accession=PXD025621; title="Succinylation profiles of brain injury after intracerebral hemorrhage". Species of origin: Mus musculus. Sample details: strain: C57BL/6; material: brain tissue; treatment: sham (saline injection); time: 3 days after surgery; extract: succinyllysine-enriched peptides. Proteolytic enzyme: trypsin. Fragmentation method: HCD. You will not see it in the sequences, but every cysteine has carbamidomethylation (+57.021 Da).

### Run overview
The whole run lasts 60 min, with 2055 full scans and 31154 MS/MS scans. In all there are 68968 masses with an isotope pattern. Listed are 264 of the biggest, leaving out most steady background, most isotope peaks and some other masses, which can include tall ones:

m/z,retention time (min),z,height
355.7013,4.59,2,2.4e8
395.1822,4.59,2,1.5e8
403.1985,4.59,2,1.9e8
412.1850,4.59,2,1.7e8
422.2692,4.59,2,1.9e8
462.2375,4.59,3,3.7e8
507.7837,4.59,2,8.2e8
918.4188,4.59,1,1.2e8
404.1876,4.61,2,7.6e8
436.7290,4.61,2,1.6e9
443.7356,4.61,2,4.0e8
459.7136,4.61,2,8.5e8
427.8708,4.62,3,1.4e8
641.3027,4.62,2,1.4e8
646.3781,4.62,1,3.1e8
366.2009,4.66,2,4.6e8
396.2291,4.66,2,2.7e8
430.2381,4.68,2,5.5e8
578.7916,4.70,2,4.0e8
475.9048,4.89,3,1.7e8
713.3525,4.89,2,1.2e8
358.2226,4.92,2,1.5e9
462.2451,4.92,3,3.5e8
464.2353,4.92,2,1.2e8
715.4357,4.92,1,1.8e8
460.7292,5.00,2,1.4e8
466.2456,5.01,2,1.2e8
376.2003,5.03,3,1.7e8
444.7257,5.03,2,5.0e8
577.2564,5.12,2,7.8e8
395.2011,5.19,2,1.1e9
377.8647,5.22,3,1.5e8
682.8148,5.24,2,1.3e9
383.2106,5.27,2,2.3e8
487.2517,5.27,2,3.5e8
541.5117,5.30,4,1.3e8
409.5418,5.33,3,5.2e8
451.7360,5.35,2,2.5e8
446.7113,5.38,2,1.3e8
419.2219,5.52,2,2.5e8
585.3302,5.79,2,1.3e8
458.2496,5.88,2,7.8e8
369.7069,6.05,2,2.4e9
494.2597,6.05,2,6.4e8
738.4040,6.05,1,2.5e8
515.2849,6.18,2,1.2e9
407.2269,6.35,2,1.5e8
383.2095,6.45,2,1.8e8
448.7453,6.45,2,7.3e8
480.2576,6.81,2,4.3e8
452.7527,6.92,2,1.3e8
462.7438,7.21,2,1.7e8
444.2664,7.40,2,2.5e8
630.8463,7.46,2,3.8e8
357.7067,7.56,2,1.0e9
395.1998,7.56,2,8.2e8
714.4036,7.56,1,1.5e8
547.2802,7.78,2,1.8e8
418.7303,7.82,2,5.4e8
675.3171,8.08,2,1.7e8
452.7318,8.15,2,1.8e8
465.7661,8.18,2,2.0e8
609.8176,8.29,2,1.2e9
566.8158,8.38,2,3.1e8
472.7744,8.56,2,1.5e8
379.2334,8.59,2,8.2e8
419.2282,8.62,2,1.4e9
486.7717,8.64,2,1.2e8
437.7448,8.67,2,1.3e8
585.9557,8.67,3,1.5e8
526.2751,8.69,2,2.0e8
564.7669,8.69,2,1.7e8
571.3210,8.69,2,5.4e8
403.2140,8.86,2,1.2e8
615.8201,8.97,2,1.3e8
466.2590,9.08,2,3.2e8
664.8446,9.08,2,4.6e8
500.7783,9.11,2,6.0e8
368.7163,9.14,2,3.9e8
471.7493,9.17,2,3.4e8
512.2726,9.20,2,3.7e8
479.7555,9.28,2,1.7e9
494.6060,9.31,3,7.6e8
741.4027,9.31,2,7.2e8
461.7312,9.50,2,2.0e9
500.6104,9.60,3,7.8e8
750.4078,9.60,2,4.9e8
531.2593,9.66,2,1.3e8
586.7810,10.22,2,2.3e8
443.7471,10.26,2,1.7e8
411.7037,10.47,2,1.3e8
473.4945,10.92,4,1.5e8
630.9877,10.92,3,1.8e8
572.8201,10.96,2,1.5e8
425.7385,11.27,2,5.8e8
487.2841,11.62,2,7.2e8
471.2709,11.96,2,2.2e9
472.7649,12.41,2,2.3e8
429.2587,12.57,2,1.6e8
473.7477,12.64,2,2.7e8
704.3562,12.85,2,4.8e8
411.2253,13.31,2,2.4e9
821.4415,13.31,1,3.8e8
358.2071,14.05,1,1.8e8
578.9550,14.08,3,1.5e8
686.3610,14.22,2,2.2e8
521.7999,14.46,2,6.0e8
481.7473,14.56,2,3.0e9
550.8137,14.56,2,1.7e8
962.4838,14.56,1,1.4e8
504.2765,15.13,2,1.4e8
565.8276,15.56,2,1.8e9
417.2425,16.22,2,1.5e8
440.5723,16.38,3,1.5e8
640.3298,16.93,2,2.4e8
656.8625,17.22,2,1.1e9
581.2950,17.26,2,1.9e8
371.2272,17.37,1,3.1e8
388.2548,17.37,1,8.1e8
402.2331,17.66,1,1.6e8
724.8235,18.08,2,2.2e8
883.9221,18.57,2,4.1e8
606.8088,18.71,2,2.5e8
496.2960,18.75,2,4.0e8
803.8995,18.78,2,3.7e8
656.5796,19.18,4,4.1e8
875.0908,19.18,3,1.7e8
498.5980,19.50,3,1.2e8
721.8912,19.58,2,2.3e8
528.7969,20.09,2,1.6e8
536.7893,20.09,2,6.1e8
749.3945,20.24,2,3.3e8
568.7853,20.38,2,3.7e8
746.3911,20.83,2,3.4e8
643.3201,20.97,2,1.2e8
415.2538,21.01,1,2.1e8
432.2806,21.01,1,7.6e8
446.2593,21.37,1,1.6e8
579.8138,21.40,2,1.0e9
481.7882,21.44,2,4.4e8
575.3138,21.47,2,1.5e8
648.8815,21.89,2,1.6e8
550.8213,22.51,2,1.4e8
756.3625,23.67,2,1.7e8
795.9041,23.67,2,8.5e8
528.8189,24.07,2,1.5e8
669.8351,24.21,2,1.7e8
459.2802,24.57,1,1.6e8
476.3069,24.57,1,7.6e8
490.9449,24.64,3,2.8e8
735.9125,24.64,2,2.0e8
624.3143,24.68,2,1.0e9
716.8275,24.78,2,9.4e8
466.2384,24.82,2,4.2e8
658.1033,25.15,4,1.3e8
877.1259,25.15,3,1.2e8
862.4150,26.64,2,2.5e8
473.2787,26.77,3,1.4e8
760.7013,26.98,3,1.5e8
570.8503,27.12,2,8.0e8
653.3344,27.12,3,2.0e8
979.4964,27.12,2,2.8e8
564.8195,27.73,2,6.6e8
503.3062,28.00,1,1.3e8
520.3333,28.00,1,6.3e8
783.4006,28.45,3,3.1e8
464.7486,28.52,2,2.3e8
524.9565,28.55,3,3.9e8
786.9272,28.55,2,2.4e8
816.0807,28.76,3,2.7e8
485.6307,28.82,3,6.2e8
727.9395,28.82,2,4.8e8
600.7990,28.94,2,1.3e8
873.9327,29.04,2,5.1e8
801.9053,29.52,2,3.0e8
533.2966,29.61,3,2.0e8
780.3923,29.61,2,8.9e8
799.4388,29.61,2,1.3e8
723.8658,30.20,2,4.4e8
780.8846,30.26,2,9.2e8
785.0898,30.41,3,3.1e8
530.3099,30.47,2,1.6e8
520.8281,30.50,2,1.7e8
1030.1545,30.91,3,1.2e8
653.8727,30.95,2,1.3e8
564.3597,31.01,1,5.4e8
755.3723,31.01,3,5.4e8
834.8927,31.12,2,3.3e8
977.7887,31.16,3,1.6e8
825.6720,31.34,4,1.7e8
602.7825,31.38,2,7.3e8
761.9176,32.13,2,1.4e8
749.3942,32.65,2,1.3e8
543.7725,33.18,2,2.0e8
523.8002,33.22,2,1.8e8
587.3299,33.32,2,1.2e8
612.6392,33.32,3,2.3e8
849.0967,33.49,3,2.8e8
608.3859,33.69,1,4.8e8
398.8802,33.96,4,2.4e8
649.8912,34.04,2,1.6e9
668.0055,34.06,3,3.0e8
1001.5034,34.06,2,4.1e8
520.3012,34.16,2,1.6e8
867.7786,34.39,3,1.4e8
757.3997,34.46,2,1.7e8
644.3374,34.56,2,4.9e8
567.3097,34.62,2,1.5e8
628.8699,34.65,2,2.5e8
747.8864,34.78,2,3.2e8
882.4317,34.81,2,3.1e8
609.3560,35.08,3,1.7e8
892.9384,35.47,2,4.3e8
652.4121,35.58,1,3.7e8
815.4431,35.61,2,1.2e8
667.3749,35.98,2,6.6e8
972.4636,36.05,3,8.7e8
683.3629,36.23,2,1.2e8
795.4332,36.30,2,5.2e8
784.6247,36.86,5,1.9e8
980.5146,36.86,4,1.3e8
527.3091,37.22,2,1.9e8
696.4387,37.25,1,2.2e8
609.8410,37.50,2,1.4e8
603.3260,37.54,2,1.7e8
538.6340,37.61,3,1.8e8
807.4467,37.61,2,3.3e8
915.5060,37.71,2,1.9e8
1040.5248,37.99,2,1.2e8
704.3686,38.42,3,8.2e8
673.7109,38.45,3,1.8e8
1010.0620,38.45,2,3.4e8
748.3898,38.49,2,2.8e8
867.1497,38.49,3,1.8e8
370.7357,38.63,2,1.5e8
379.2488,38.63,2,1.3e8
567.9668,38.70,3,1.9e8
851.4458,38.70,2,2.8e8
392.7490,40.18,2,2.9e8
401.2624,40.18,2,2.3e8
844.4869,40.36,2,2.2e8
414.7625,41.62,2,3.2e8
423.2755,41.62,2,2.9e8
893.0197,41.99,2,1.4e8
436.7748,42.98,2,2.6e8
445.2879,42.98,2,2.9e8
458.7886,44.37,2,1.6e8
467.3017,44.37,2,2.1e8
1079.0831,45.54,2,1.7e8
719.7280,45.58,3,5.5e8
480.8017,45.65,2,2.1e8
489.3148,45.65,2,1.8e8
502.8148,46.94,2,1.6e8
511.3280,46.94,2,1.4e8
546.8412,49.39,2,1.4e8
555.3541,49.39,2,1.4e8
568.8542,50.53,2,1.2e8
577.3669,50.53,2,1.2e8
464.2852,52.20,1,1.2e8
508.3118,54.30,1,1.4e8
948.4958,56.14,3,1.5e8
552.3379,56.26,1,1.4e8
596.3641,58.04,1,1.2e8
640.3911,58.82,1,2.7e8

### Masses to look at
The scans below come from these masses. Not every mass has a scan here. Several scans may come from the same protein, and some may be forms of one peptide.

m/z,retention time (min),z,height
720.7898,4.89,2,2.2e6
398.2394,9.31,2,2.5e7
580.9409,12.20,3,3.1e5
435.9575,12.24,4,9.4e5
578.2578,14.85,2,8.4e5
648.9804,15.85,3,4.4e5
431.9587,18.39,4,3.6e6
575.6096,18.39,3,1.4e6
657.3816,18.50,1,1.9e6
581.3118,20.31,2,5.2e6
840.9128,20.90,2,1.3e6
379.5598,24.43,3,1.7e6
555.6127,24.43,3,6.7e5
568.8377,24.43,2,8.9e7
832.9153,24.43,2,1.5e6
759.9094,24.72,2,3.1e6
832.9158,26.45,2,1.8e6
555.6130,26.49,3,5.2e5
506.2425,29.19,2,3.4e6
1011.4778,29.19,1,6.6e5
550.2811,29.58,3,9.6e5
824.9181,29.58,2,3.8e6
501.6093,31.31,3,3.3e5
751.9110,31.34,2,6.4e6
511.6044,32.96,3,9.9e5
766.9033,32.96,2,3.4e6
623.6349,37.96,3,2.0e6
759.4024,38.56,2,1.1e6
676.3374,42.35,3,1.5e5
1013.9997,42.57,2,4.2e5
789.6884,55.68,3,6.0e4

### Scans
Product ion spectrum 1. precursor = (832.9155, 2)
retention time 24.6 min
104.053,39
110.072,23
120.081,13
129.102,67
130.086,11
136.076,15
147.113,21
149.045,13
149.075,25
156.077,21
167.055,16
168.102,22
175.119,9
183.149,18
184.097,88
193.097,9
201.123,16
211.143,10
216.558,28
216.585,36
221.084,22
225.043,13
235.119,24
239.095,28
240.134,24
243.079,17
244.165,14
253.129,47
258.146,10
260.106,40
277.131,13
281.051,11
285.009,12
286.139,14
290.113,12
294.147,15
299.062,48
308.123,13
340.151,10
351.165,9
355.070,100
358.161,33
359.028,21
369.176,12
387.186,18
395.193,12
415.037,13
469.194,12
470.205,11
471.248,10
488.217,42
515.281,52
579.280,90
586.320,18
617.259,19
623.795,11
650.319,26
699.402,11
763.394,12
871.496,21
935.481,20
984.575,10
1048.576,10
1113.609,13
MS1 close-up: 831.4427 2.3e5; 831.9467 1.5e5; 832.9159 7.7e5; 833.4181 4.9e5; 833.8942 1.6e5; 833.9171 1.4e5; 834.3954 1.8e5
Proposed peptide: MQK(succ)EITALAPSTM(ox)K
Conf.: confident
Ion assignments: [(104.053, "Imm-M"), (129.102, "y1-H2O"), (130.086, "y1-NH3"), (147.113, "y1"), (243.079, "b2-NH3"), (260.106, "b2"), (286.139, "PST internal"), (294.147, "y2"), (395.193, "y3"), (470.205, "b3-H2O"), (488.217, "b3"), (515.281, "y5-CH4SO"), (579.280, "y5"), (586.320, "y6-CH4SO"), (617.259, "b4"), (650.319, "y6"), (699.402, "y7-CH4SO"), (763.394, "y7"), (935.481, "y9"), (984.575, "y10-CH4SO"), (1048.576, "y10"), (1113.609, "y11-CH4SO")]

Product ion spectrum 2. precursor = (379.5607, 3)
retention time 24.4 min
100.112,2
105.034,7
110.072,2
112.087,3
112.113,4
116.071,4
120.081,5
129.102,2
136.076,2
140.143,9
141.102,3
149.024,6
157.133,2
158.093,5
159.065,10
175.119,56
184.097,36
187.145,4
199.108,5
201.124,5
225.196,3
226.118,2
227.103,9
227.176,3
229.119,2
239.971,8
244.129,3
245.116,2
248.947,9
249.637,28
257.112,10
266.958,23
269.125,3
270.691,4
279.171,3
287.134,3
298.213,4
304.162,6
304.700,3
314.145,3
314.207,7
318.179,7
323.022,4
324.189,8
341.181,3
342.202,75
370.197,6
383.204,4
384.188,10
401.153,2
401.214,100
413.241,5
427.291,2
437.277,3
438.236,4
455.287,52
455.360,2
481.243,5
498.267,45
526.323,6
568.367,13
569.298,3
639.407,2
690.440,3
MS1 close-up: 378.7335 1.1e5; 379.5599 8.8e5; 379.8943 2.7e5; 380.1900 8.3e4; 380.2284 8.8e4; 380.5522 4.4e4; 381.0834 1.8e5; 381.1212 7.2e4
Proposed peptide: IK(succ)IIAPPER
Conf.: confident
Ion assignments: [(112.087, "Imm-R-NH3"), (158.093, "y1-NH3"), (175.119, "y1"), (199.108, "PE-CO internal"), (227.103, "PE internal"), (227.176, "II internal"), (249.637, "y4++"), (287.134, "y2-NH3"), (298.213, "IIA internal"), (304.162, "y2"), (314.207, "a2"), (324.189, "b2-H2O"), (342.202, "b2"), (383.204, "y3-H2O"), (384.188, "y3-NH3"), (401.214, "y3"), (427.291, "a3"), (437.277, "b3-H2O"), (455.287, "b3"), (481.243, "y4-NH3"), (498.267, "y4"), (526.323, "K(succ)IIA internal"), (568.367, "b4"), (569.298, "y5"), (639.407, "b5")]

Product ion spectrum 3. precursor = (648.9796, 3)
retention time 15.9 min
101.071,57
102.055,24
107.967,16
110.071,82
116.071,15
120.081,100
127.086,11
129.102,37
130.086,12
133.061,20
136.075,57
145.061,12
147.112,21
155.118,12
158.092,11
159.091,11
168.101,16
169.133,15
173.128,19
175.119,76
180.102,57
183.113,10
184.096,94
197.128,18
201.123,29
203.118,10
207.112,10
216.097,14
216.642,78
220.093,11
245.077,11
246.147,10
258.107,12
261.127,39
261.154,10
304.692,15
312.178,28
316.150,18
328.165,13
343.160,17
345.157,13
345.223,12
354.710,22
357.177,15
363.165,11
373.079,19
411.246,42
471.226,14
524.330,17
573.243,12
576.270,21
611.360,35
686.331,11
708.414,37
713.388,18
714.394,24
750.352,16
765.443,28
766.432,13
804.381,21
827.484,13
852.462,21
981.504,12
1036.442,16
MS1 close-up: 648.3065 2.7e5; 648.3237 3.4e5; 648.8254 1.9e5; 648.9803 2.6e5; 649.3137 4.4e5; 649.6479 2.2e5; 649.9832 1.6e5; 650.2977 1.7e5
Proposed peptide: ISK(succ)QEYDESGPSIVHR
Conf.: fairly confident
Ion assignments: [(101.071, "Imm-Q"), (102.055, "Imm-E"), (110.071, "Imm-H"), (136.075, "Imm-Y"), (158.092, "y1-NH3"), (173.128, "a2"), (175.119, "y1"), (183.113, "b2-H2O"), (201.123, "b2"), (312.178, "y2"), (354.710, "y6++"), (411.246, "y3"), (524.330, "y4"), (611.360, "y5"), (686.331, "b5"), (708.414, "y6"), (765.443, "y7"), (852.462, "y8"), (981.504, "y9")]

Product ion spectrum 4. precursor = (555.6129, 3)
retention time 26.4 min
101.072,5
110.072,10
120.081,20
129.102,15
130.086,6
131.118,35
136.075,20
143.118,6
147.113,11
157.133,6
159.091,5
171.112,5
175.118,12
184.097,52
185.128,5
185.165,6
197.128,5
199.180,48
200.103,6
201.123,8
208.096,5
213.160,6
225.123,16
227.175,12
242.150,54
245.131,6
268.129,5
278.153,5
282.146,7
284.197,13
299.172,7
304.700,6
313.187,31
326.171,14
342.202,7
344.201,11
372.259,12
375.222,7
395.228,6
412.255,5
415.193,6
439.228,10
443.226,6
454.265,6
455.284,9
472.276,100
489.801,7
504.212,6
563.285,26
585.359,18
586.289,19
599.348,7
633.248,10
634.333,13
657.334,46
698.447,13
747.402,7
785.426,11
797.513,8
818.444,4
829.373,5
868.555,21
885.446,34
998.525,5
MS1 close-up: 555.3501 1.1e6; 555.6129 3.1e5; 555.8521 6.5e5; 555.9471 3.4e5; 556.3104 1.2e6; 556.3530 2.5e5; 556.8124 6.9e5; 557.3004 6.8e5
Proposed peptide: M(ox)QK(succ)EITALAPSTMK
Conf.: fairly confident
Ion assignments: [(101.072, "Imm-Q"), (129.102, "y1-H2O"), (130.086, "y1-NH3"), (147.113, "y1"), (278.153, "y2"), (282.146, "y5++"), (415.193, "b6-H2O++"), (504.212, "b3"), (563.285, "y5"), (633.248, "b4"), (747.402, "y7"), (818.444, "y8"), (829.373, "b6-H2O")]

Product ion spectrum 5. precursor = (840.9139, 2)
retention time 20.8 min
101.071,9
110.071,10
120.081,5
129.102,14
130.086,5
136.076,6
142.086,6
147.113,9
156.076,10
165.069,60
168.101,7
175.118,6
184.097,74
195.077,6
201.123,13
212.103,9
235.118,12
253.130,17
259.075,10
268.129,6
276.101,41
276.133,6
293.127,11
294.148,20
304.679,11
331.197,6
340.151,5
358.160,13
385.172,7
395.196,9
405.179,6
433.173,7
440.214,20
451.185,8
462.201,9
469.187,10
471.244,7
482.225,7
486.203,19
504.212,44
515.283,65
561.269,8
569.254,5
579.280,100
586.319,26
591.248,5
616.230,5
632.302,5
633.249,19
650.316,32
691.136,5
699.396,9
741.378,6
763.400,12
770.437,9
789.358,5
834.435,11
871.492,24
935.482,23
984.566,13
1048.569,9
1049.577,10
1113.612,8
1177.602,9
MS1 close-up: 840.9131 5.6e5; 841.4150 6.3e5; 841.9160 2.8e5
Against scan 4, this peptide measures about 16.00 Da heavier. Shared peaks include scan 4's b3, b4 and y1. Moved by the same mass: scan 4's y2 to 294.148, y5 to 579.280, y7 to 763.400, y8 to 834.435.
Proposed peptide: M(ox)QK(succ)EITALAPSTM(ox)K
Conf.: confident
Ion assignments: [(101.071, "Imm-Q"), (129.102, "y1-H2O"), (130.086, "y1-NH3"), (147.113, "y1"), (212.103, "b2-CH4SO"), (259.075, "b2-NH3"), (276.101, "b2"), (294.148, "y2"), (331.197, "y3-CH4SO"), (340.151, "K(succ)E-H2O internal"), (358.160, "K(succ)E internal"), (395.196, "y3"), (433.173, "PSTM(ox) internal"), (440.214, "b3-CH4SO"), (471.244, "K(succ)EI internal"), (482.225, "y4"), (486.203, "b3-H2O"), (504.212, "b3"), (515.283, "y5-CH4SO"), (561.269, "y5-H2O"), (569.254, "b4-CH4SO"), (579.280, "y5"), (586.319, "y6-CH4SO"), (616.230, "b4-NH3"), (632.302, "y6-H2O"), (633.249, "b4"), (650.316, "y6"), (763.400, "y7"), (770.437, "y8-CH4SO"), (834.435, "y8"), (871.492, "y9-CH4SO"), (935.482, "y9"), (984.566, "y10-CH4SO"), (1048.569, "y10"), (1049.577, "y10 13C"), (1113.612, "y11-CH4SO"), (1177.602, "y11")]

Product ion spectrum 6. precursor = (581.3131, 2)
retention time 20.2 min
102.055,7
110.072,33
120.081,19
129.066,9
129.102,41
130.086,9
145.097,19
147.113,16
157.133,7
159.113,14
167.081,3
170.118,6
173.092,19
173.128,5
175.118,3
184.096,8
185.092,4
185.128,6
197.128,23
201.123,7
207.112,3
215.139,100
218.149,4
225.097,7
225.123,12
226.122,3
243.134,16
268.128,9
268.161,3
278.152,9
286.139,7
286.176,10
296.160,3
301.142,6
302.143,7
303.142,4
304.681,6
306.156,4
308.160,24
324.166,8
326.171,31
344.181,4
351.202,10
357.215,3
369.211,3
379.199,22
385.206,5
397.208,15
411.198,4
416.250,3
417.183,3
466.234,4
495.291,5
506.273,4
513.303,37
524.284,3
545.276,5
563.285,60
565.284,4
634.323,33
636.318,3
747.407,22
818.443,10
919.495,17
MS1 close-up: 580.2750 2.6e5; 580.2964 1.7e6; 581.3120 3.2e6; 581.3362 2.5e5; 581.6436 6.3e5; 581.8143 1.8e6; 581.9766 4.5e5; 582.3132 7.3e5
Relative to scan 4, this peptide measures about 503.21 Da lighter. Recurring here: scan 4's y1, y2, y5, y7 and y8.
Proposed peptide: EITALAPSTMK
Conf.: confident
Ion assignments: [(102.055, "a1"), (129.102, "y1-H2O"), (130.086, "y1-NH3"), (145.097, "TA-CO internal"), (147.113, "y1"), (157.133, "AL-CO internal"), (167.081, "PS-H2O internal"), (173.092, "TA internal"), (185.092, "PS internal"), (185.128, "AL internal"), (215.139, "a2"), (225.123, "b2-H2O"), (243.134, "b2"), (268.128, "PST-H2O internal"), (278.152, "y2"), (286.139, "PST internal"), (286.176, "ITA internal"), (326.171, "b3-H2O"), (344.181, "b3"), (357.215, "TALA internal"), (369.211, "LAPS internal"), (379.199, "y3"), (397.208, "b4-H2O"), (466.234, "y4"), (545.276, "y5-H2O"), (563.285, "y5"), (634.323, "y6"), (747.407, "y7"), (818.443, "y8"), (919.495, "y9")]

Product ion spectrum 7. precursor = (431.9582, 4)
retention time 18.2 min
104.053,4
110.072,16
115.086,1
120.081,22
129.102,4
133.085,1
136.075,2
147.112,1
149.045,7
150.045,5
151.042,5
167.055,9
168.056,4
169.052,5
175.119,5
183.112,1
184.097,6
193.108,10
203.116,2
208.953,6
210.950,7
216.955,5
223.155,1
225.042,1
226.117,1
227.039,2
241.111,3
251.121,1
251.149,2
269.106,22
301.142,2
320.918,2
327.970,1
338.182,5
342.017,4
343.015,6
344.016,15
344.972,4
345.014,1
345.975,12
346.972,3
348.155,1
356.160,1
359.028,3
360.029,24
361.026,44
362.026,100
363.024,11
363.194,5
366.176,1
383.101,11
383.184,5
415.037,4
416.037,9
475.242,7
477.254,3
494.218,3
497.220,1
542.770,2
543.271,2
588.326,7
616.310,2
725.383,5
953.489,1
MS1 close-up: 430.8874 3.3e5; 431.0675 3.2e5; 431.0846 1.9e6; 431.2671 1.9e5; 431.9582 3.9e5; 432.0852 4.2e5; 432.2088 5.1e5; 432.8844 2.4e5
Proposed peptide: HMPQFMK(succ)HLHYR
Conf.: confident
Ion assignments: [(104.053, "Imm-M"), (110.072, "Imm-H"), (120.081, "Imm-F"), (136.075, "Imm-Y"), (175.119, "y1"), (241.111, "a2"), (269.106, "b2"), (338.182, "y2"), (363.194, "y5++"), (475.242, "y3"), (477.254, "y6++"), (494.218, "b4"), (497.220, "MK(succ)H internal"), (542.770, "y7++"), (543.271, "y7++ 13C"), (588.326, "y4"), (616.310, "y8++"), (725.383, "y5"), (953.489, "y6")]

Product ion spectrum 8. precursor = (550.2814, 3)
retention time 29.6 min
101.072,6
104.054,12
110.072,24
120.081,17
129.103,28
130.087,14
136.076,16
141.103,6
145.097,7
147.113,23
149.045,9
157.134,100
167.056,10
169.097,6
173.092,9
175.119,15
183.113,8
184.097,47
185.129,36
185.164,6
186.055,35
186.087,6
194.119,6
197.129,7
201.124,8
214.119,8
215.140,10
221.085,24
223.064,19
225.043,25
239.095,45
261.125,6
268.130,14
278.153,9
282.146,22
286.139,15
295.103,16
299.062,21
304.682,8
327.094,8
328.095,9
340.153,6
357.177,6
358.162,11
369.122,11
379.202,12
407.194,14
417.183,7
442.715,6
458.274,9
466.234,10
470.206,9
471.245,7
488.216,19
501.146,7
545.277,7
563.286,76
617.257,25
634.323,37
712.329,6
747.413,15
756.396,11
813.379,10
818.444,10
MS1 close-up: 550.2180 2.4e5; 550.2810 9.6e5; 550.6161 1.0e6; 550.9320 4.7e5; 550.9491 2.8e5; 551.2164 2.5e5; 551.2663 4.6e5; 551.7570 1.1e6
Against scan 1, the neutral mass is about 15.99 Da lighter. Recurring here: scan 1's b3, b4 and y1. Shifted by that mass: scan 1's y2 to 278.153, y3 to 379.202, y5 to 563.286, y6 to 634.323, y7 to 747.413.
Proposed peptide: MQK(succ)EITALAPSTMK
Conf.: confident
Ion assignments: [(101.072, "Imm-Q"), (104.054, "Imm-M"), (129.103, "y1-H2O"), (130.087, "y1-NH3"), (147.113, "y1"), (261.125, "y2-NH3"), (268.130, "PST-H2O internal"), (278.153, "y2"), (282.146, "y5++"), (286.139, "PST internal"), (357.177, "APST internal"), (379.202, "y3"), (407.194, "b6-H2O++"), (417.183, "PSTM internal"), (442.715, "b7-H2O++"), (466.234, "y4"), (470.206, "b3-H2O"), (471.245, "K(succ)EI internal"), (488.216, "b3"), (545.277, "y5-H2O"), (563.286, "y5"), (617.257, "b4"), (634.323, "y6"), (712.329, "b5-H2O"), (747.413, "y7"), (813.379, "b6-H2O"), (818.444, "y8")]

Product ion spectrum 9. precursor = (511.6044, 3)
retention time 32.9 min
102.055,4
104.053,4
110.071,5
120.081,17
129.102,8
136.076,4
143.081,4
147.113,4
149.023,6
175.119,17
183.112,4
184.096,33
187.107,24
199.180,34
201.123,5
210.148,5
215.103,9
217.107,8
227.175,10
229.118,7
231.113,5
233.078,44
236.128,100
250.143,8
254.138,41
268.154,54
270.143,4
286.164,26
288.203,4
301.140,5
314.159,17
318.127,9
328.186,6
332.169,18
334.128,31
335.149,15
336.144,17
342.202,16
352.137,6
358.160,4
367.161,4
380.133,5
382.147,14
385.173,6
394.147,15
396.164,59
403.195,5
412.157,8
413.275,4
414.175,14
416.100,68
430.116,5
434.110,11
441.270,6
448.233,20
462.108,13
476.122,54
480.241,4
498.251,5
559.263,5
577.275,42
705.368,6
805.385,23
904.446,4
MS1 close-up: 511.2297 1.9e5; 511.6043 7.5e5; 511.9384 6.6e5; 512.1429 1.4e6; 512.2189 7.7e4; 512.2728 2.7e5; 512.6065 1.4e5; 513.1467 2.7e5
Proposed peptide: IIDVSTVK(succ)ELCR
Conf.: confident
Ion assignments: [(102.055, "Imm-E"), (175.119, "y1"), (199.180, "a2"), (227.175, "b2"), (335.149, "y2"), (342.202, "b3"), (403.195, "y5++"), (413.275, "a4"), (441.270, "b4"), (448.233, "y3"), (559.263, "y4-H2O"), (577.275, "y4"), (805.385, "y5"), (904.446, "y6")]

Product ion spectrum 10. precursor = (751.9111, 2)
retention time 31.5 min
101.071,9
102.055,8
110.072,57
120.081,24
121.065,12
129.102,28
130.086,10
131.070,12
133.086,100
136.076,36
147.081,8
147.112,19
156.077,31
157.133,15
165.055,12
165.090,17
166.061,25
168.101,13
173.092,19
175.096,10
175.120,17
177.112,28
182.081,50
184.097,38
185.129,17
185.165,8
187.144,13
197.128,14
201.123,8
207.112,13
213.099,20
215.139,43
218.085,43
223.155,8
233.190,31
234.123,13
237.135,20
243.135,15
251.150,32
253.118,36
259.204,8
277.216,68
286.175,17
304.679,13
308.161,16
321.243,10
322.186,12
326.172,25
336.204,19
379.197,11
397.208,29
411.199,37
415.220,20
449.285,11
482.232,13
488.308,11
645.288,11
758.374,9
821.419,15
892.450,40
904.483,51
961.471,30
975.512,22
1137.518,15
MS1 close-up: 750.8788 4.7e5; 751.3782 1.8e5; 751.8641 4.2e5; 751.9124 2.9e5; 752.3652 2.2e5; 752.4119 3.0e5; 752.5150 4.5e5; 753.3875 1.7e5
Against scan 6, this peptide measures about 341.20 Da heavier. The peaks in common include scan 6's b2 and y1. Shifted by that mass: that scan's y5 to 904.483 (y7 here), y6 to 975.512 (y8 here).
Proposed peptide: EITALAPSTMK(succ)IK
Conf.: confident
Ion assignments: [(102.055, "a1"), (129.102, "y1-H2O"), (130.086, "y1-NH3"), (147.112, "y1"), (215.139, "a2"), (243.135, "b2"), (326.172, "b3-H2O"), (397.208, "b4-H2O"), (415.220, "b4"), (488.308, "y3"), (904.483, "y7"), (975.512, "y8")]

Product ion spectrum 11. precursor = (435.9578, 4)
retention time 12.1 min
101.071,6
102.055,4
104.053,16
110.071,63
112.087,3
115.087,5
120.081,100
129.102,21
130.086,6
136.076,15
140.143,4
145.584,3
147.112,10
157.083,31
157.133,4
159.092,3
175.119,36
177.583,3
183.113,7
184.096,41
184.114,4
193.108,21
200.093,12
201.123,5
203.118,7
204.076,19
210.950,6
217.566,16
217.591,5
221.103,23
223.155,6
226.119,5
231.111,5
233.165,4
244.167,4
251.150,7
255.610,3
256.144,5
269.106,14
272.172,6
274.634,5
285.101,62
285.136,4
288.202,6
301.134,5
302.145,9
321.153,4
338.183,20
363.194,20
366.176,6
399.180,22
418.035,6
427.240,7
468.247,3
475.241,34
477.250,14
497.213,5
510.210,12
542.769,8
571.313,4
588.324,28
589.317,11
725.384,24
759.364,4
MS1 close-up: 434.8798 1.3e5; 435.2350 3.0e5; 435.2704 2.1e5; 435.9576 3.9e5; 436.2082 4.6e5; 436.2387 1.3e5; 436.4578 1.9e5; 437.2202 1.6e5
Relative to scan 7, the neutral mass is about 16.00 Da heavier. The peaks in common include scan 7's y1, y2, y3, y4, y5, y5++, y6++ and y7++. Shifted by that mass: that scan's b2 to 285.101, b4 to 510.210.
Proposed peptide: HM(ox)PQFMK(succ)HLHYR
Conf.: confident
Ion assignments: [(101.071, "Imm-Q"), (104.053, "Imm-M"), (110.071, "Imm-H"), (112.087, "Imm-R-NH3"), (120.081, "Imm-F"), (136.076, "Imm-Y"), (175.119, "y1"), (221.103, "b2-CH4SO"), (223.155, "HL-CO internal"), (226.119, "PQ internal"), (251.150, "HL internal"), (255.610, "b4++"), (285.101, "b2"), (321.153, "y2-NH3"), (338.183, "y2"), (363.194, "y5++"), (366.176, "K(succ)H internal"), (475.241, "y3"), (477.250, "y6++"), (497.213, "MK(succ)H internal"), (510.210, "b4"), (542.769, "y7++"), (588.324, "y4"), (725.384, "y5")]

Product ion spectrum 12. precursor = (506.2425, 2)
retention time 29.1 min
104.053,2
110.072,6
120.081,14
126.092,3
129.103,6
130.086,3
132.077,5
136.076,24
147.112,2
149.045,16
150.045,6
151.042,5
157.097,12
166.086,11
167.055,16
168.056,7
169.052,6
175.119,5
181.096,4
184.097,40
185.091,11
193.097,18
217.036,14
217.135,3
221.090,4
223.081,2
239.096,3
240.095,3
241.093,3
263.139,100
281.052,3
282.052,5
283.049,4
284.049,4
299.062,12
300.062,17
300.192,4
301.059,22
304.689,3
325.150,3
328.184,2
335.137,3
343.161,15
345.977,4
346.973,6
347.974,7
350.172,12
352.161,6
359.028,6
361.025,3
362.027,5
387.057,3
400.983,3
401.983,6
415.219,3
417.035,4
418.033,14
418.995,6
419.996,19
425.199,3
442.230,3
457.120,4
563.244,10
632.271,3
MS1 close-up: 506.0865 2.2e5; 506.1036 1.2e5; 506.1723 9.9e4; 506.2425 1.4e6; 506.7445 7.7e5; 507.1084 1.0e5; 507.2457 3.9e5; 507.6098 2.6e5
Proposed peptide: GYNK(succ)VSPF
Conf.: fairly confident
Ion assignments: [(120.081, "Imm-F"), (136.076, "Imm-Y"), (166.086, "y1"), (193.097, "a2"), (221.090, "b2"), (263.139, "y2"), (335.137, "b3"), (350.172, "y3"), (415.219, "K(succ)VS internal"), (442.230, "NK(succ)V internal"), (563.244, "b4")]

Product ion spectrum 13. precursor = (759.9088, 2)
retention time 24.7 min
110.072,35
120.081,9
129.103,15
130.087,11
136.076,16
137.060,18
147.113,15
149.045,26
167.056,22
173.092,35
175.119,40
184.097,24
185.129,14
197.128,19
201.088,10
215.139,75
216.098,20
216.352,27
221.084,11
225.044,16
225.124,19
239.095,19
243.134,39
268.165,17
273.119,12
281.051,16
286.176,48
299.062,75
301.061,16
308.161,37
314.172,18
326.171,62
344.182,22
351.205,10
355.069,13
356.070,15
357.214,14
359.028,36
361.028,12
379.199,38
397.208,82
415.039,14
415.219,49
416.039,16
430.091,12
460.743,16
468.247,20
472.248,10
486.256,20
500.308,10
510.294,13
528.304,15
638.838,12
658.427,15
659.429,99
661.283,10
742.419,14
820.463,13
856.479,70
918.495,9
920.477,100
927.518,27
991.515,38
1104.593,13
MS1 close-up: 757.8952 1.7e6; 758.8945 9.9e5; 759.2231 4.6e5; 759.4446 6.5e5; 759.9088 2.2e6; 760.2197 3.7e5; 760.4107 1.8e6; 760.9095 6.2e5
Relative to scan 10, the neutral mass is about 16.00 Da heavier. The peaks in common include that scan's b2, b4 and y1. Moved by the same mass: that scan's y7 to 920.477, y8 to 991.515.
Proposed peptide: EITALAPSTM(ox)K(succ)IK
Conf.: confident
Ion assignments: [(129.103, "y1-H2O"), (130.087, "y1-NH3"), (147.113, "y1"), (215.139, "a2"), (225.124, "b2-H2O"), (243.134, "b2"), (268.165, "ITA-H2O internal"), (286.176, "ITA internal"), (326.171, "b3-H2O"), (344.182, "b3"), (357.214, "TALA internal"), (397.208, "b4-H2O"), (415.219, "b4"), (460.743, "y7++"), (500.308, "a5"), (510.294, "b5-H2O"), (528.304, "b5"), (661.283, "PSTM(ox)K(succ) internal"), (856.479, "y7-CH4SO"), (920.477, "y7"), (927.518, "y8-CH4SO"), (991.515, "y8"), (1104.593, "y9")]

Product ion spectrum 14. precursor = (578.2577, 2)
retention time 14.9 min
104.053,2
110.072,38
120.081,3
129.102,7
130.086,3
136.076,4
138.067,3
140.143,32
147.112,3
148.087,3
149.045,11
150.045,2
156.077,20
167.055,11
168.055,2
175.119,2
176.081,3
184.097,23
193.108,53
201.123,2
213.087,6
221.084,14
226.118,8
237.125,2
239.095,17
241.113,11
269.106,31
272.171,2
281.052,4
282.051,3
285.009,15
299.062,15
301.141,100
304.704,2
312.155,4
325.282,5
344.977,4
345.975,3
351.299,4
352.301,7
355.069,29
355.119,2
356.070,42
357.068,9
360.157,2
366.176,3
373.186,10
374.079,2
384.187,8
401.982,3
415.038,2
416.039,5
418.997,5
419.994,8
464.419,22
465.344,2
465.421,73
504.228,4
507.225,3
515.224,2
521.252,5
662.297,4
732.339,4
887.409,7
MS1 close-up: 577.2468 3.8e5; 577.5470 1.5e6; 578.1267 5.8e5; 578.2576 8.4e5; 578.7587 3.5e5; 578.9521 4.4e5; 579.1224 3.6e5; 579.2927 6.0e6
Against scan 7, this peptide measures about 569.30 Da lighter. Shared peaks include that scan's b2. Shifted by that mass: that scan's y5 to 156.077 (y1 here), y6 to 384.187 (y2 here).
Proposed peptide: HMPQFMK(succ)H
Conf.: leaning
Ion assignments: [(104.053, "Imm-M"), (110.072, "Imm-H"), (120.081, "Imm-F"), (138.067, "y1-H2O"), (156.077, "y1"), (241.113, "a2"), (269.106, "b2"), (366.176, "y2-H2O"), (384.187, "y2"), (515.224, "y3"), (662.297, "y4"), (887.409, "y6")]

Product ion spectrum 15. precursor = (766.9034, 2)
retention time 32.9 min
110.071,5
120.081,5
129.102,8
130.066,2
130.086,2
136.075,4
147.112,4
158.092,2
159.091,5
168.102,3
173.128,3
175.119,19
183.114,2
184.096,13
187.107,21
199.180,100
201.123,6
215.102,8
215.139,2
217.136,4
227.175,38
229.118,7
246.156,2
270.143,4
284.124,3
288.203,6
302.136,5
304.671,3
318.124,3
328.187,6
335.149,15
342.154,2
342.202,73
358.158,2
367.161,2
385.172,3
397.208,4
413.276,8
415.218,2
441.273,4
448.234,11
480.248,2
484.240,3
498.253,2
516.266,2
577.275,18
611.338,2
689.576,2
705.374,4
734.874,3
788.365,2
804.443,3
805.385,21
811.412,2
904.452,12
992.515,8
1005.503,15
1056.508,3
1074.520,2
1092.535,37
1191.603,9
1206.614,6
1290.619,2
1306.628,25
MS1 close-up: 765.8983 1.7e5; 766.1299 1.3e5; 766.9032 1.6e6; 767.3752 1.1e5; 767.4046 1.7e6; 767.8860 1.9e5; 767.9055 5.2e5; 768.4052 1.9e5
Same neutral mass as scan 9, at another charge and at about the same time. Shared peaks include scan 9's b3, b4, y1, y2, y3, y4, y5 and y6.
Proposed peptide: IIDVSTVK(succ)ELCR
Conf.: confident
Ion assignments: [(158.092, "y1-NH3"), (173.128, "TV-CO internal"), (175.119, "y1"), (183.114, "TV-H2O internal"), (187.107, "VS internal"), (199.180, "a2"), (201.123, "TV internal"), (215.102, "DV internal"), (227.175, "b2"), (229.118, "ID internal"), (284.124, "DVS-H2O internal"), (302.136, "DVS internal"), (318.124, "y2-NH3"), (328.187, "VK(succ) internal"), (335.149, "y2"), (342.202, "b3"), (358.158, "K(succ)E internal"), (413.276, "a4"), (415.218, "IDVS internal"), (441.273, "b4"), (448.234, "y3"), (516.266, "STVK(succ) internal"), (577.275, "y4"), (611.338, "b6-H2O"), (788.365, "y5-NH3"), (805.385, "y5"), (904.452, "y6"), (1005.503, "y7"), (1074.520, "y8-H2O"), (1092.535, "y8"), (1191.603, "y9"), (1306.628, "y10")]

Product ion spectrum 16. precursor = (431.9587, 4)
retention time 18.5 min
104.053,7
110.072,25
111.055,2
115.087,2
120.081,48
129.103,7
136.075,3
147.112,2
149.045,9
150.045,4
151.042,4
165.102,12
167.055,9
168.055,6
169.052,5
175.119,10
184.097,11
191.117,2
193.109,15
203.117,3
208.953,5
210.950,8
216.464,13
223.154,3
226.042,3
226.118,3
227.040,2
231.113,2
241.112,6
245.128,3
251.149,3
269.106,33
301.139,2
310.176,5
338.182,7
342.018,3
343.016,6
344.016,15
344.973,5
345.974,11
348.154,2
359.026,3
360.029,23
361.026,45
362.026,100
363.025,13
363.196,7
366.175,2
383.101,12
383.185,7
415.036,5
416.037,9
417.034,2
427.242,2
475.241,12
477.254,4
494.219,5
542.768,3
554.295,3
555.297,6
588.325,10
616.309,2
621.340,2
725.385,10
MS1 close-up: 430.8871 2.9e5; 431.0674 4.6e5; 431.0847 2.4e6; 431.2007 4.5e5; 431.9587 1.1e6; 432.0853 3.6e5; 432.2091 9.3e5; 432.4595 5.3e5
The same precursor as scan 7 and at about the same time. The peaks in common include scan 7's y2, y3, y4, y5, y5++, y6++, y7++ and y8++.
Proposed peptide: HMPQFMK(succ)HLHYR
Conf.: confident
Ion assignments: [(104.053, "Imm-M"), (110.072, "Imm-H"), (120.081, "Imm-F"), (136.075, "Imm-Y"), (175.119, "y1"), (241.112, "a2"), (269.106, "b2"), (338.182, "y2"), (363.196, "y5++"), (475.241, "y3"), (477.254, "y6++"), (494.219, "b4"), (542.768, "y7++"), (588.325, "y4"), (616.309, "y8++"), (725.385, "y5")]

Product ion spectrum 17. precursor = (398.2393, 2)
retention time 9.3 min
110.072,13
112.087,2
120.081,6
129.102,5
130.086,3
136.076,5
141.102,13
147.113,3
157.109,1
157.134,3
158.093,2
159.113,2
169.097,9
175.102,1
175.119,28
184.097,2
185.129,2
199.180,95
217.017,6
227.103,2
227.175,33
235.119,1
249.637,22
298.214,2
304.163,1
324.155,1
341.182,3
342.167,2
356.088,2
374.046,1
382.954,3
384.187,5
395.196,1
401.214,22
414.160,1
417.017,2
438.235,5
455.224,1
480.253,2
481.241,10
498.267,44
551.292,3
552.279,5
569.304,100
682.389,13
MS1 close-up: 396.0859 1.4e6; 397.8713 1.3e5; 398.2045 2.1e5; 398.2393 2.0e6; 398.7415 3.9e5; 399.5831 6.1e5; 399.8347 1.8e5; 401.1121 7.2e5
Against scan 2, the neutral mass is about 341.20 Da lighter. Shared peaks include that scan's y1, y2, y3, y4, y4++ and y5. Shifted by that mass: scan 2's b4 to 227.175 (b2 here), b5 to 298.214 (b3 here).
Proposed peptide: IIAPPER
Conf.: confident
Ion assignments: [(112.087, "Imm-R-NH3"), (141.102, "AP-CO internal"), (157.109, "y1-H2O"), (157.134, "IA-CO internal"), (158.093, "y1-NH3"), (169.097, "AP internal"), (175.119, "y1"), (185.129, "IA internal"), (199.180, "a2"), (227.103, "PE internal"), (227.175, "b2"), (249.637, "y4++"), (298.214, "b3"), (304.163, "y2"), (324.155, "PPE internal"), (384.187, "y3-NH3"), (395.196, "APPE internal"), (401.214, "y3"), (480.253, "y4-H2O"), (481.241, "y4-NH3"), (498.267, "y4"), (551.292, "y5-H2O"), (552.279, "y5-NH3"), (569.304, "y5"), (682.389, "y6")]

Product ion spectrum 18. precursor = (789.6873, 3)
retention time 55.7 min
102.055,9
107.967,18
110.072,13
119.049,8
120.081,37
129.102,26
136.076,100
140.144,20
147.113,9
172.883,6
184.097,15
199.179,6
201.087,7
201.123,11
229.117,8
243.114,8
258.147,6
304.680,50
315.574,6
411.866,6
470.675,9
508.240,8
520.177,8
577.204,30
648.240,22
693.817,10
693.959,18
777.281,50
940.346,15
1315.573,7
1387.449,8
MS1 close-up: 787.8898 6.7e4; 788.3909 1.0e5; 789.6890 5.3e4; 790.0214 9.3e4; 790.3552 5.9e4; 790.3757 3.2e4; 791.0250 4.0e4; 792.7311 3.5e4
Proposed peptide: no reliable match

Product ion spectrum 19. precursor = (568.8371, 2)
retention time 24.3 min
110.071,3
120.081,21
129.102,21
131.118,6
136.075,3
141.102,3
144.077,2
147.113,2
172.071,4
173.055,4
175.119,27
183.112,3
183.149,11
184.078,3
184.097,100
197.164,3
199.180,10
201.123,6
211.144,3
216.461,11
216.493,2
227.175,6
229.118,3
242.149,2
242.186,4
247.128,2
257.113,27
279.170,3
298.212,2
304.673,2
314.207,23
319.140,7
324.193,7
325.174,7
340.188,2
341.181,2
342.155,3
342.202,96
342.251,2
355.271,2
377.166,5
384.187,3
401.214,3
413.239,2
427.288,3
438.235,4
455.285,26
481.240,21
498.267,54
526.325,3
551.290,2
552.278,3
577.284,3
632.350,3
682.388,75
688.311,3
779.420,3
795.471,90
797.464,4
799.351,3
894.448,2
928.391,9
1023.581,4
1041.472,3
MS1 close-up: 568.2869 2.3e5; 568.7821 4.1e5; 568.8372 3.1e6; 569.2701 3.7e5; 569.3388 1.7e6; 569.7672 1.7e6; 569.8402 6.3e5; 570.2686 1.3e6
The same neutral mass as scan 2, at another charge and at about the same time. Shared peaks include that scan's b2, b3, y1, y3 and y4.
Proposed peptide: IK(succ)IIAPPER
Conf.: confident
Ion assignments: [(175.119, "y1"), (199.180, "II-CO internal"), (227.175, "II internal"), (298.212, "IIA internal"), (314.207, "a2"), (324.193, "b2-H2O"), (325.174, "b2-NH3"), (342.202, "b2"), (384.187, "y3-NH3"), (401.214, "y3"), (427.288, "a3"), (455.285, "b3"), (481.240, "y4-NH3"), (498.267, "y4"), (526.325, "K(succ)IIA internal"), (551.290, "y5-H2O"), (552.278, "y5-NH3"), (682.388, "y6"), (795.471, "y7"), (1023.581, "y8")]

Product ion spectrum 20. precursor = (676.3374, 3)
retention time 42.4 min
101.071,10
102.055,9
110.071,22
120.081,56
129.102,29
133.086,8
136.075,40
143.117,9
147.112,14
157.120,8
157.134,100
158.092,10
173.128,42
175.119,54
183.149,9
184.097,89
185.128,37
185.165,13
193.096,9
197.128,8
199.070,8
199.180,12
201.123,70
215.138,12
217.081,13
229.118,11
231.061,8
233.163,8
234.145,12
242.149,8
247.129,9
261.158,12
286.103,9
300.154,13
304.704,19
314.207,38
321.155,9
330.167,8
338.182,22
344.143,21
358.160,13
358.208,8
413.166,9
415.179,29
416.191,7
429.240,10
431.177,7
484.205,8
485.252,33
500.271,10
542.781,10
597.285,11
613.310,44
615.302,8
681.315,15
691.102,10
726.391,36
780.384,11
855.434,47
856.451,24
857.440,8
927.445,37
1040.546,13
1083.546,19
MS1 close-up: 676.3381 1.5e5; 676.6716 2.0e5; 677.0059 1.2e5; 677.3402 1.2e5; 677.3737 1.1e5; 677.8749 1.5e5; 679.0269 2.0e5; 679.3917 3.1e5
Proposed peptide: ALDDISESIK(succ)ELQFYR
Conf.: confident
Ion assignments: [(101.071, "Imm-Q"), (102.055, "Imm-E"), (120.081, "Imm-F"), (136.075, "Imm-Y"), (157.134, "a2"), (158.092, "y1-NH3"), (173.128, "IS-CO internal"), (175.119, "y1"), (185.128, "b2"), (199.070, "SE-H2O internal"), (201.123, "IS internal"), (217.081, "SE internal"), (229.118, "LD internal"), (231.061, "DD internal"), (242.149, "LQ internal"), (300.154, "b3"), (321.155, "y2-NH3"), (330.167, "ISE internal"), (338.182, "y2"), (344.143, "LDD internal"), (358.160, "K(succ)E internal"), (415.179, "b4"), (431.177, "DDIS internal"), (485.252, "y3"), (597.285, "b6-H2O"), (613.310, "y4"), (615.302, "b6"), (726.391, "y5"), (855.434, "y6"), (1083.546, "y7")]

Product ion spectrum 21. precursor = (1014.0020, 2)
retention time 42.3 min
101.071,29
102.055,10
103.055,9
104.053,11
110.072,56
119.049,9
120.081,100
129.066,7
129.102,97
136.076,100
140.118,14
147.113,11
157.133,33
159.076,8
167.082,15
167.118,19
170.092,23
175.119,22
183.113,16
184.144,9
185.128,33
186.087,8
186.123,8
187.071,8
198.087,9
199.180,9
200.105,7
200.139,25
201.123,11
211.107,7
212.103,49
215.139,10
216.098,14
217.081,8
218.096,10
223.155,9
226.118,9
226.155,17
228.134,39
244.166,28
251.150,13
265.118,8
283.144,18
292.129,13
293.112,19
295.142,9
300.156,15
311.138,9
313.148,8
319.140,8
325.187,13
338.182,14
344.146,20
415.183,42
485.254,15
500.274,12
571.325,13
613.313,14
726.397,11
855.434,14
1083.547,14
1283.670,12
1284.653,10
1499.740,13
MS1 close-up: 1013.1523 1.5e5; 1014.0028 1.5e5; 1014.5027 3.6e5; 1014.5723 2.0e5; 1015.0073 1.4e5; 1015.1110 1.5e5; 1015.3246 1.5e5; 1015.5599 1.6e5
The same neutral mass as scan 20, in a different charge state and at about the same time. Recurring here: scan 20's b4, y1, y2, y3, y4, y5, y6 and y7.
Proposed peptide: ALDDISESIK(succ)ELQFYR
Conf.: confident
Ion assignments: [(101.071, "Imm-Q"), (102.055, "Imm-E"), (120.081, "Imm-F"), (136.076, "Imm-Y"), (157.133, "a2"), (167.118, "b2-H2O"), (175.119, "y1"), (185.128, "b2"), (300.156, "b3"), (338.182, "y2"), (344.146, "LDD internal"), (415.183, "b4"), (485.254, "y3"), (613.313, "y4"), (726.397, "y5"), (855.434, "y6"), (1083.547, "y7"), (1283.670, "y9"), (1499.740, "y11")]

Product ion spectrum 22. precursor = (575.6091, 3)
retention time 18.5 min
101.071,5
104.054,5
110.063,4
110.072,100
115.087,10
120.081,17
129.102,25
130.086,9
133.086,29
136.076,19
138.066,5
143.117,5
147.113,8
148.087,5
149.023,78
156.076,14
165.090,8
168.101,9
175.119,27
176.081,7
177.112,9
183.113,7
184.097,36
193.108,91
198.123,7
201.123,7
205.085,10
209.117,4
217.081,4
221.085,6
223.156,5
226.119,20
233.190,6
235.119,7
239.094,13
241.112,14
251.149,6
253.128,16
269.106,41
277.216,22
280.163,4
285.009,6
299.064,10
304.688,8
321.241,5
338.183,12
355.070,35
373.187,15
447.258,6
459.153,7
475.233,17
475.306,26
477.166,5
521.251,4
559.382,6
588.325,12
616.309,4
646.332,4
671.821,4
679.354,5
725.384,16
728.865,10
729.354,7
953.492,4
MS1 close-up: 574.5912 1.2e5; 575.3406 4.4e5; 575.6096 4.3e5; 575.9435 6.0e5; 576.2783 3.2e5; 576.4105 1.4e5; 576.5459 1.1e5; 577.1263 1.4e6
Same neutral mass as scan 16, at another charge and at about the same time. The peaks in common include that scan's b2, y1, y2, y3, y4, y5 and y8++.
Proposed peptide: HMPQFMK(succ)HLHYR
Conf.: confident
Ion assignments: [(101.071, "Imm-Q"), (104.054, "Imm-M"), (110.072, "Imm-H"), (120.081, "Imm-F"), (136.076, "Imm-Y"), (175.119, "y1"), (241.112, "a2"), (269.106, "b2"), (338.183, "y2"), (373.187, "PQF internal"), (475.233, "y3"), (588.325, "y4"), (616.309, "y8++"), (671.821, "y9-NH3++"), (725.384, "y5"), (728.865, "y10++"), (953.492, "y6")]

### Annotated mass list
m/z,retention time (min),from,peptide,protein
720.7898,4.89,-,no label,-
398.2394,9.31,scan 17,IIAPPER,Actg1 (or a close relative)
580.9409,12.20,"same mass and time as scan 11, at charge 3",HM(ox)PQFMK(succ)HLHYR,Rexo2
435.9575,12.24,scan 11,HM(ox)PQFMK(succ)HLHYR,Rexo2
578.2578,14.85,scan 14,HMPQFMK(succ)H (uncertain),"Rexo2, if the peptide is right"
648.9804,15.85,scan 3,ISK(succ)QEYDESGPSIVHR,Actg1 (or a close relative)
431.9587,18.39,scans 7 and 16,HMPQFMK(succ)HLHYR,Rexo2
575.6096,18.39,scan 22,HMPQFMK(succ)HLHYR,Rexo2
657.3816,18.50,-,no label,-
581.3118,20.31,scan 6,EITALAPSTMK,Actg1 (or a close relative)
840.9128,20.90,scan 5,M(ox)QK(succ)EITALAPSTM(ox)K,Actg1 (or a close relative)
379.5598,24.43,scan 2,IK(succ)IIAPPER,Actg1 (or a close relative)
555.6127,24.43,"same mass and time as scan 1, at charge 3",MQK(succ)EITALAPSTM(ox)K,Actg1 (or a close relative)
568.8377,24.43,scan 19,IK(succ)IIAPPER,Actg1 (or a close relative)
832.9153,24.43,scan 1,MQK(succ)EITALAPSTM(ox)K,Actg1 (or a close relative)
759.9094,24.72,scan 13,EITALAPSTM(ox)K(succ)IK,Actg1 (or a close relative)
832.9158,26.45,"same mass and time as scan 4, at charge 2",M(ox)QK(succ)EITALAPSTMK,Actg1 (or a close relative)
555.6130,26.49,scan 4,M(ox)QK(succ)EITALAPSTMK,Actg1 (or a close relative)
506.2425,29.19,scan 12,GYNK(succ)VSPF,Oxsm
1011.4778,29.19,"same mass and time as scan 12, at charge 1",GYNK(succ)VSPF,Oxsm
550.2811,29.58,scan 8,MQK(succ)EITALAPSTMK,Actg1 (or a close relative)
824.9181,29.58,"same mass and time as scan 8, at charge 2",MQK(succ)EITALAPSTMK,Actg1 (or a close relative)
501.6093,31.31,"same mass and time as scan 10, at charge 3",EITALAPSTMK(succ)IK,Actg1 (or a close relative)
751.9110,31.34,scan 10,EITALAPSTMK(succ)IK,Actg1 (or a close relative)
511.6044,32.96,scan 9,IIDVSTVK(succ)ELCR,Rexo2
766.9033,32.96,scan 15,IIDVSTVK(succ)ELCR,Rexo2
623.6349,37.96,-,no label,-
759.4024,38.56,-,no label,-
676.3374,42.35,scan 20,ALDDISESIK(succ)ELQFYR,Rexo2
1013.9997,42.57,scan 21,ALDDISESIK(succ)ELQFYR,Rexo2
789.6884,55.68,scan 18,no label,-

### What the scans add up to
- Scans 1, 2, 3, 4, 5, 6, 8, 10, 13, 17 and 19: 6 peptides of Actin, cytoplasmic 2 (Actg1, P63260). These scans cover residues 313-335 and 357-372 of its 375 residues. Each could also come from a close relative.
- Scans 7, 9, 11, 15, 16, 20, 21 and 22: 3 peptides of Oligoribonuclease, mitochondrial (Rexo2, Q9D8S4). These scans cover residues 154-177 and 196-211 of its 237 residues. Scan 14 may belong here too.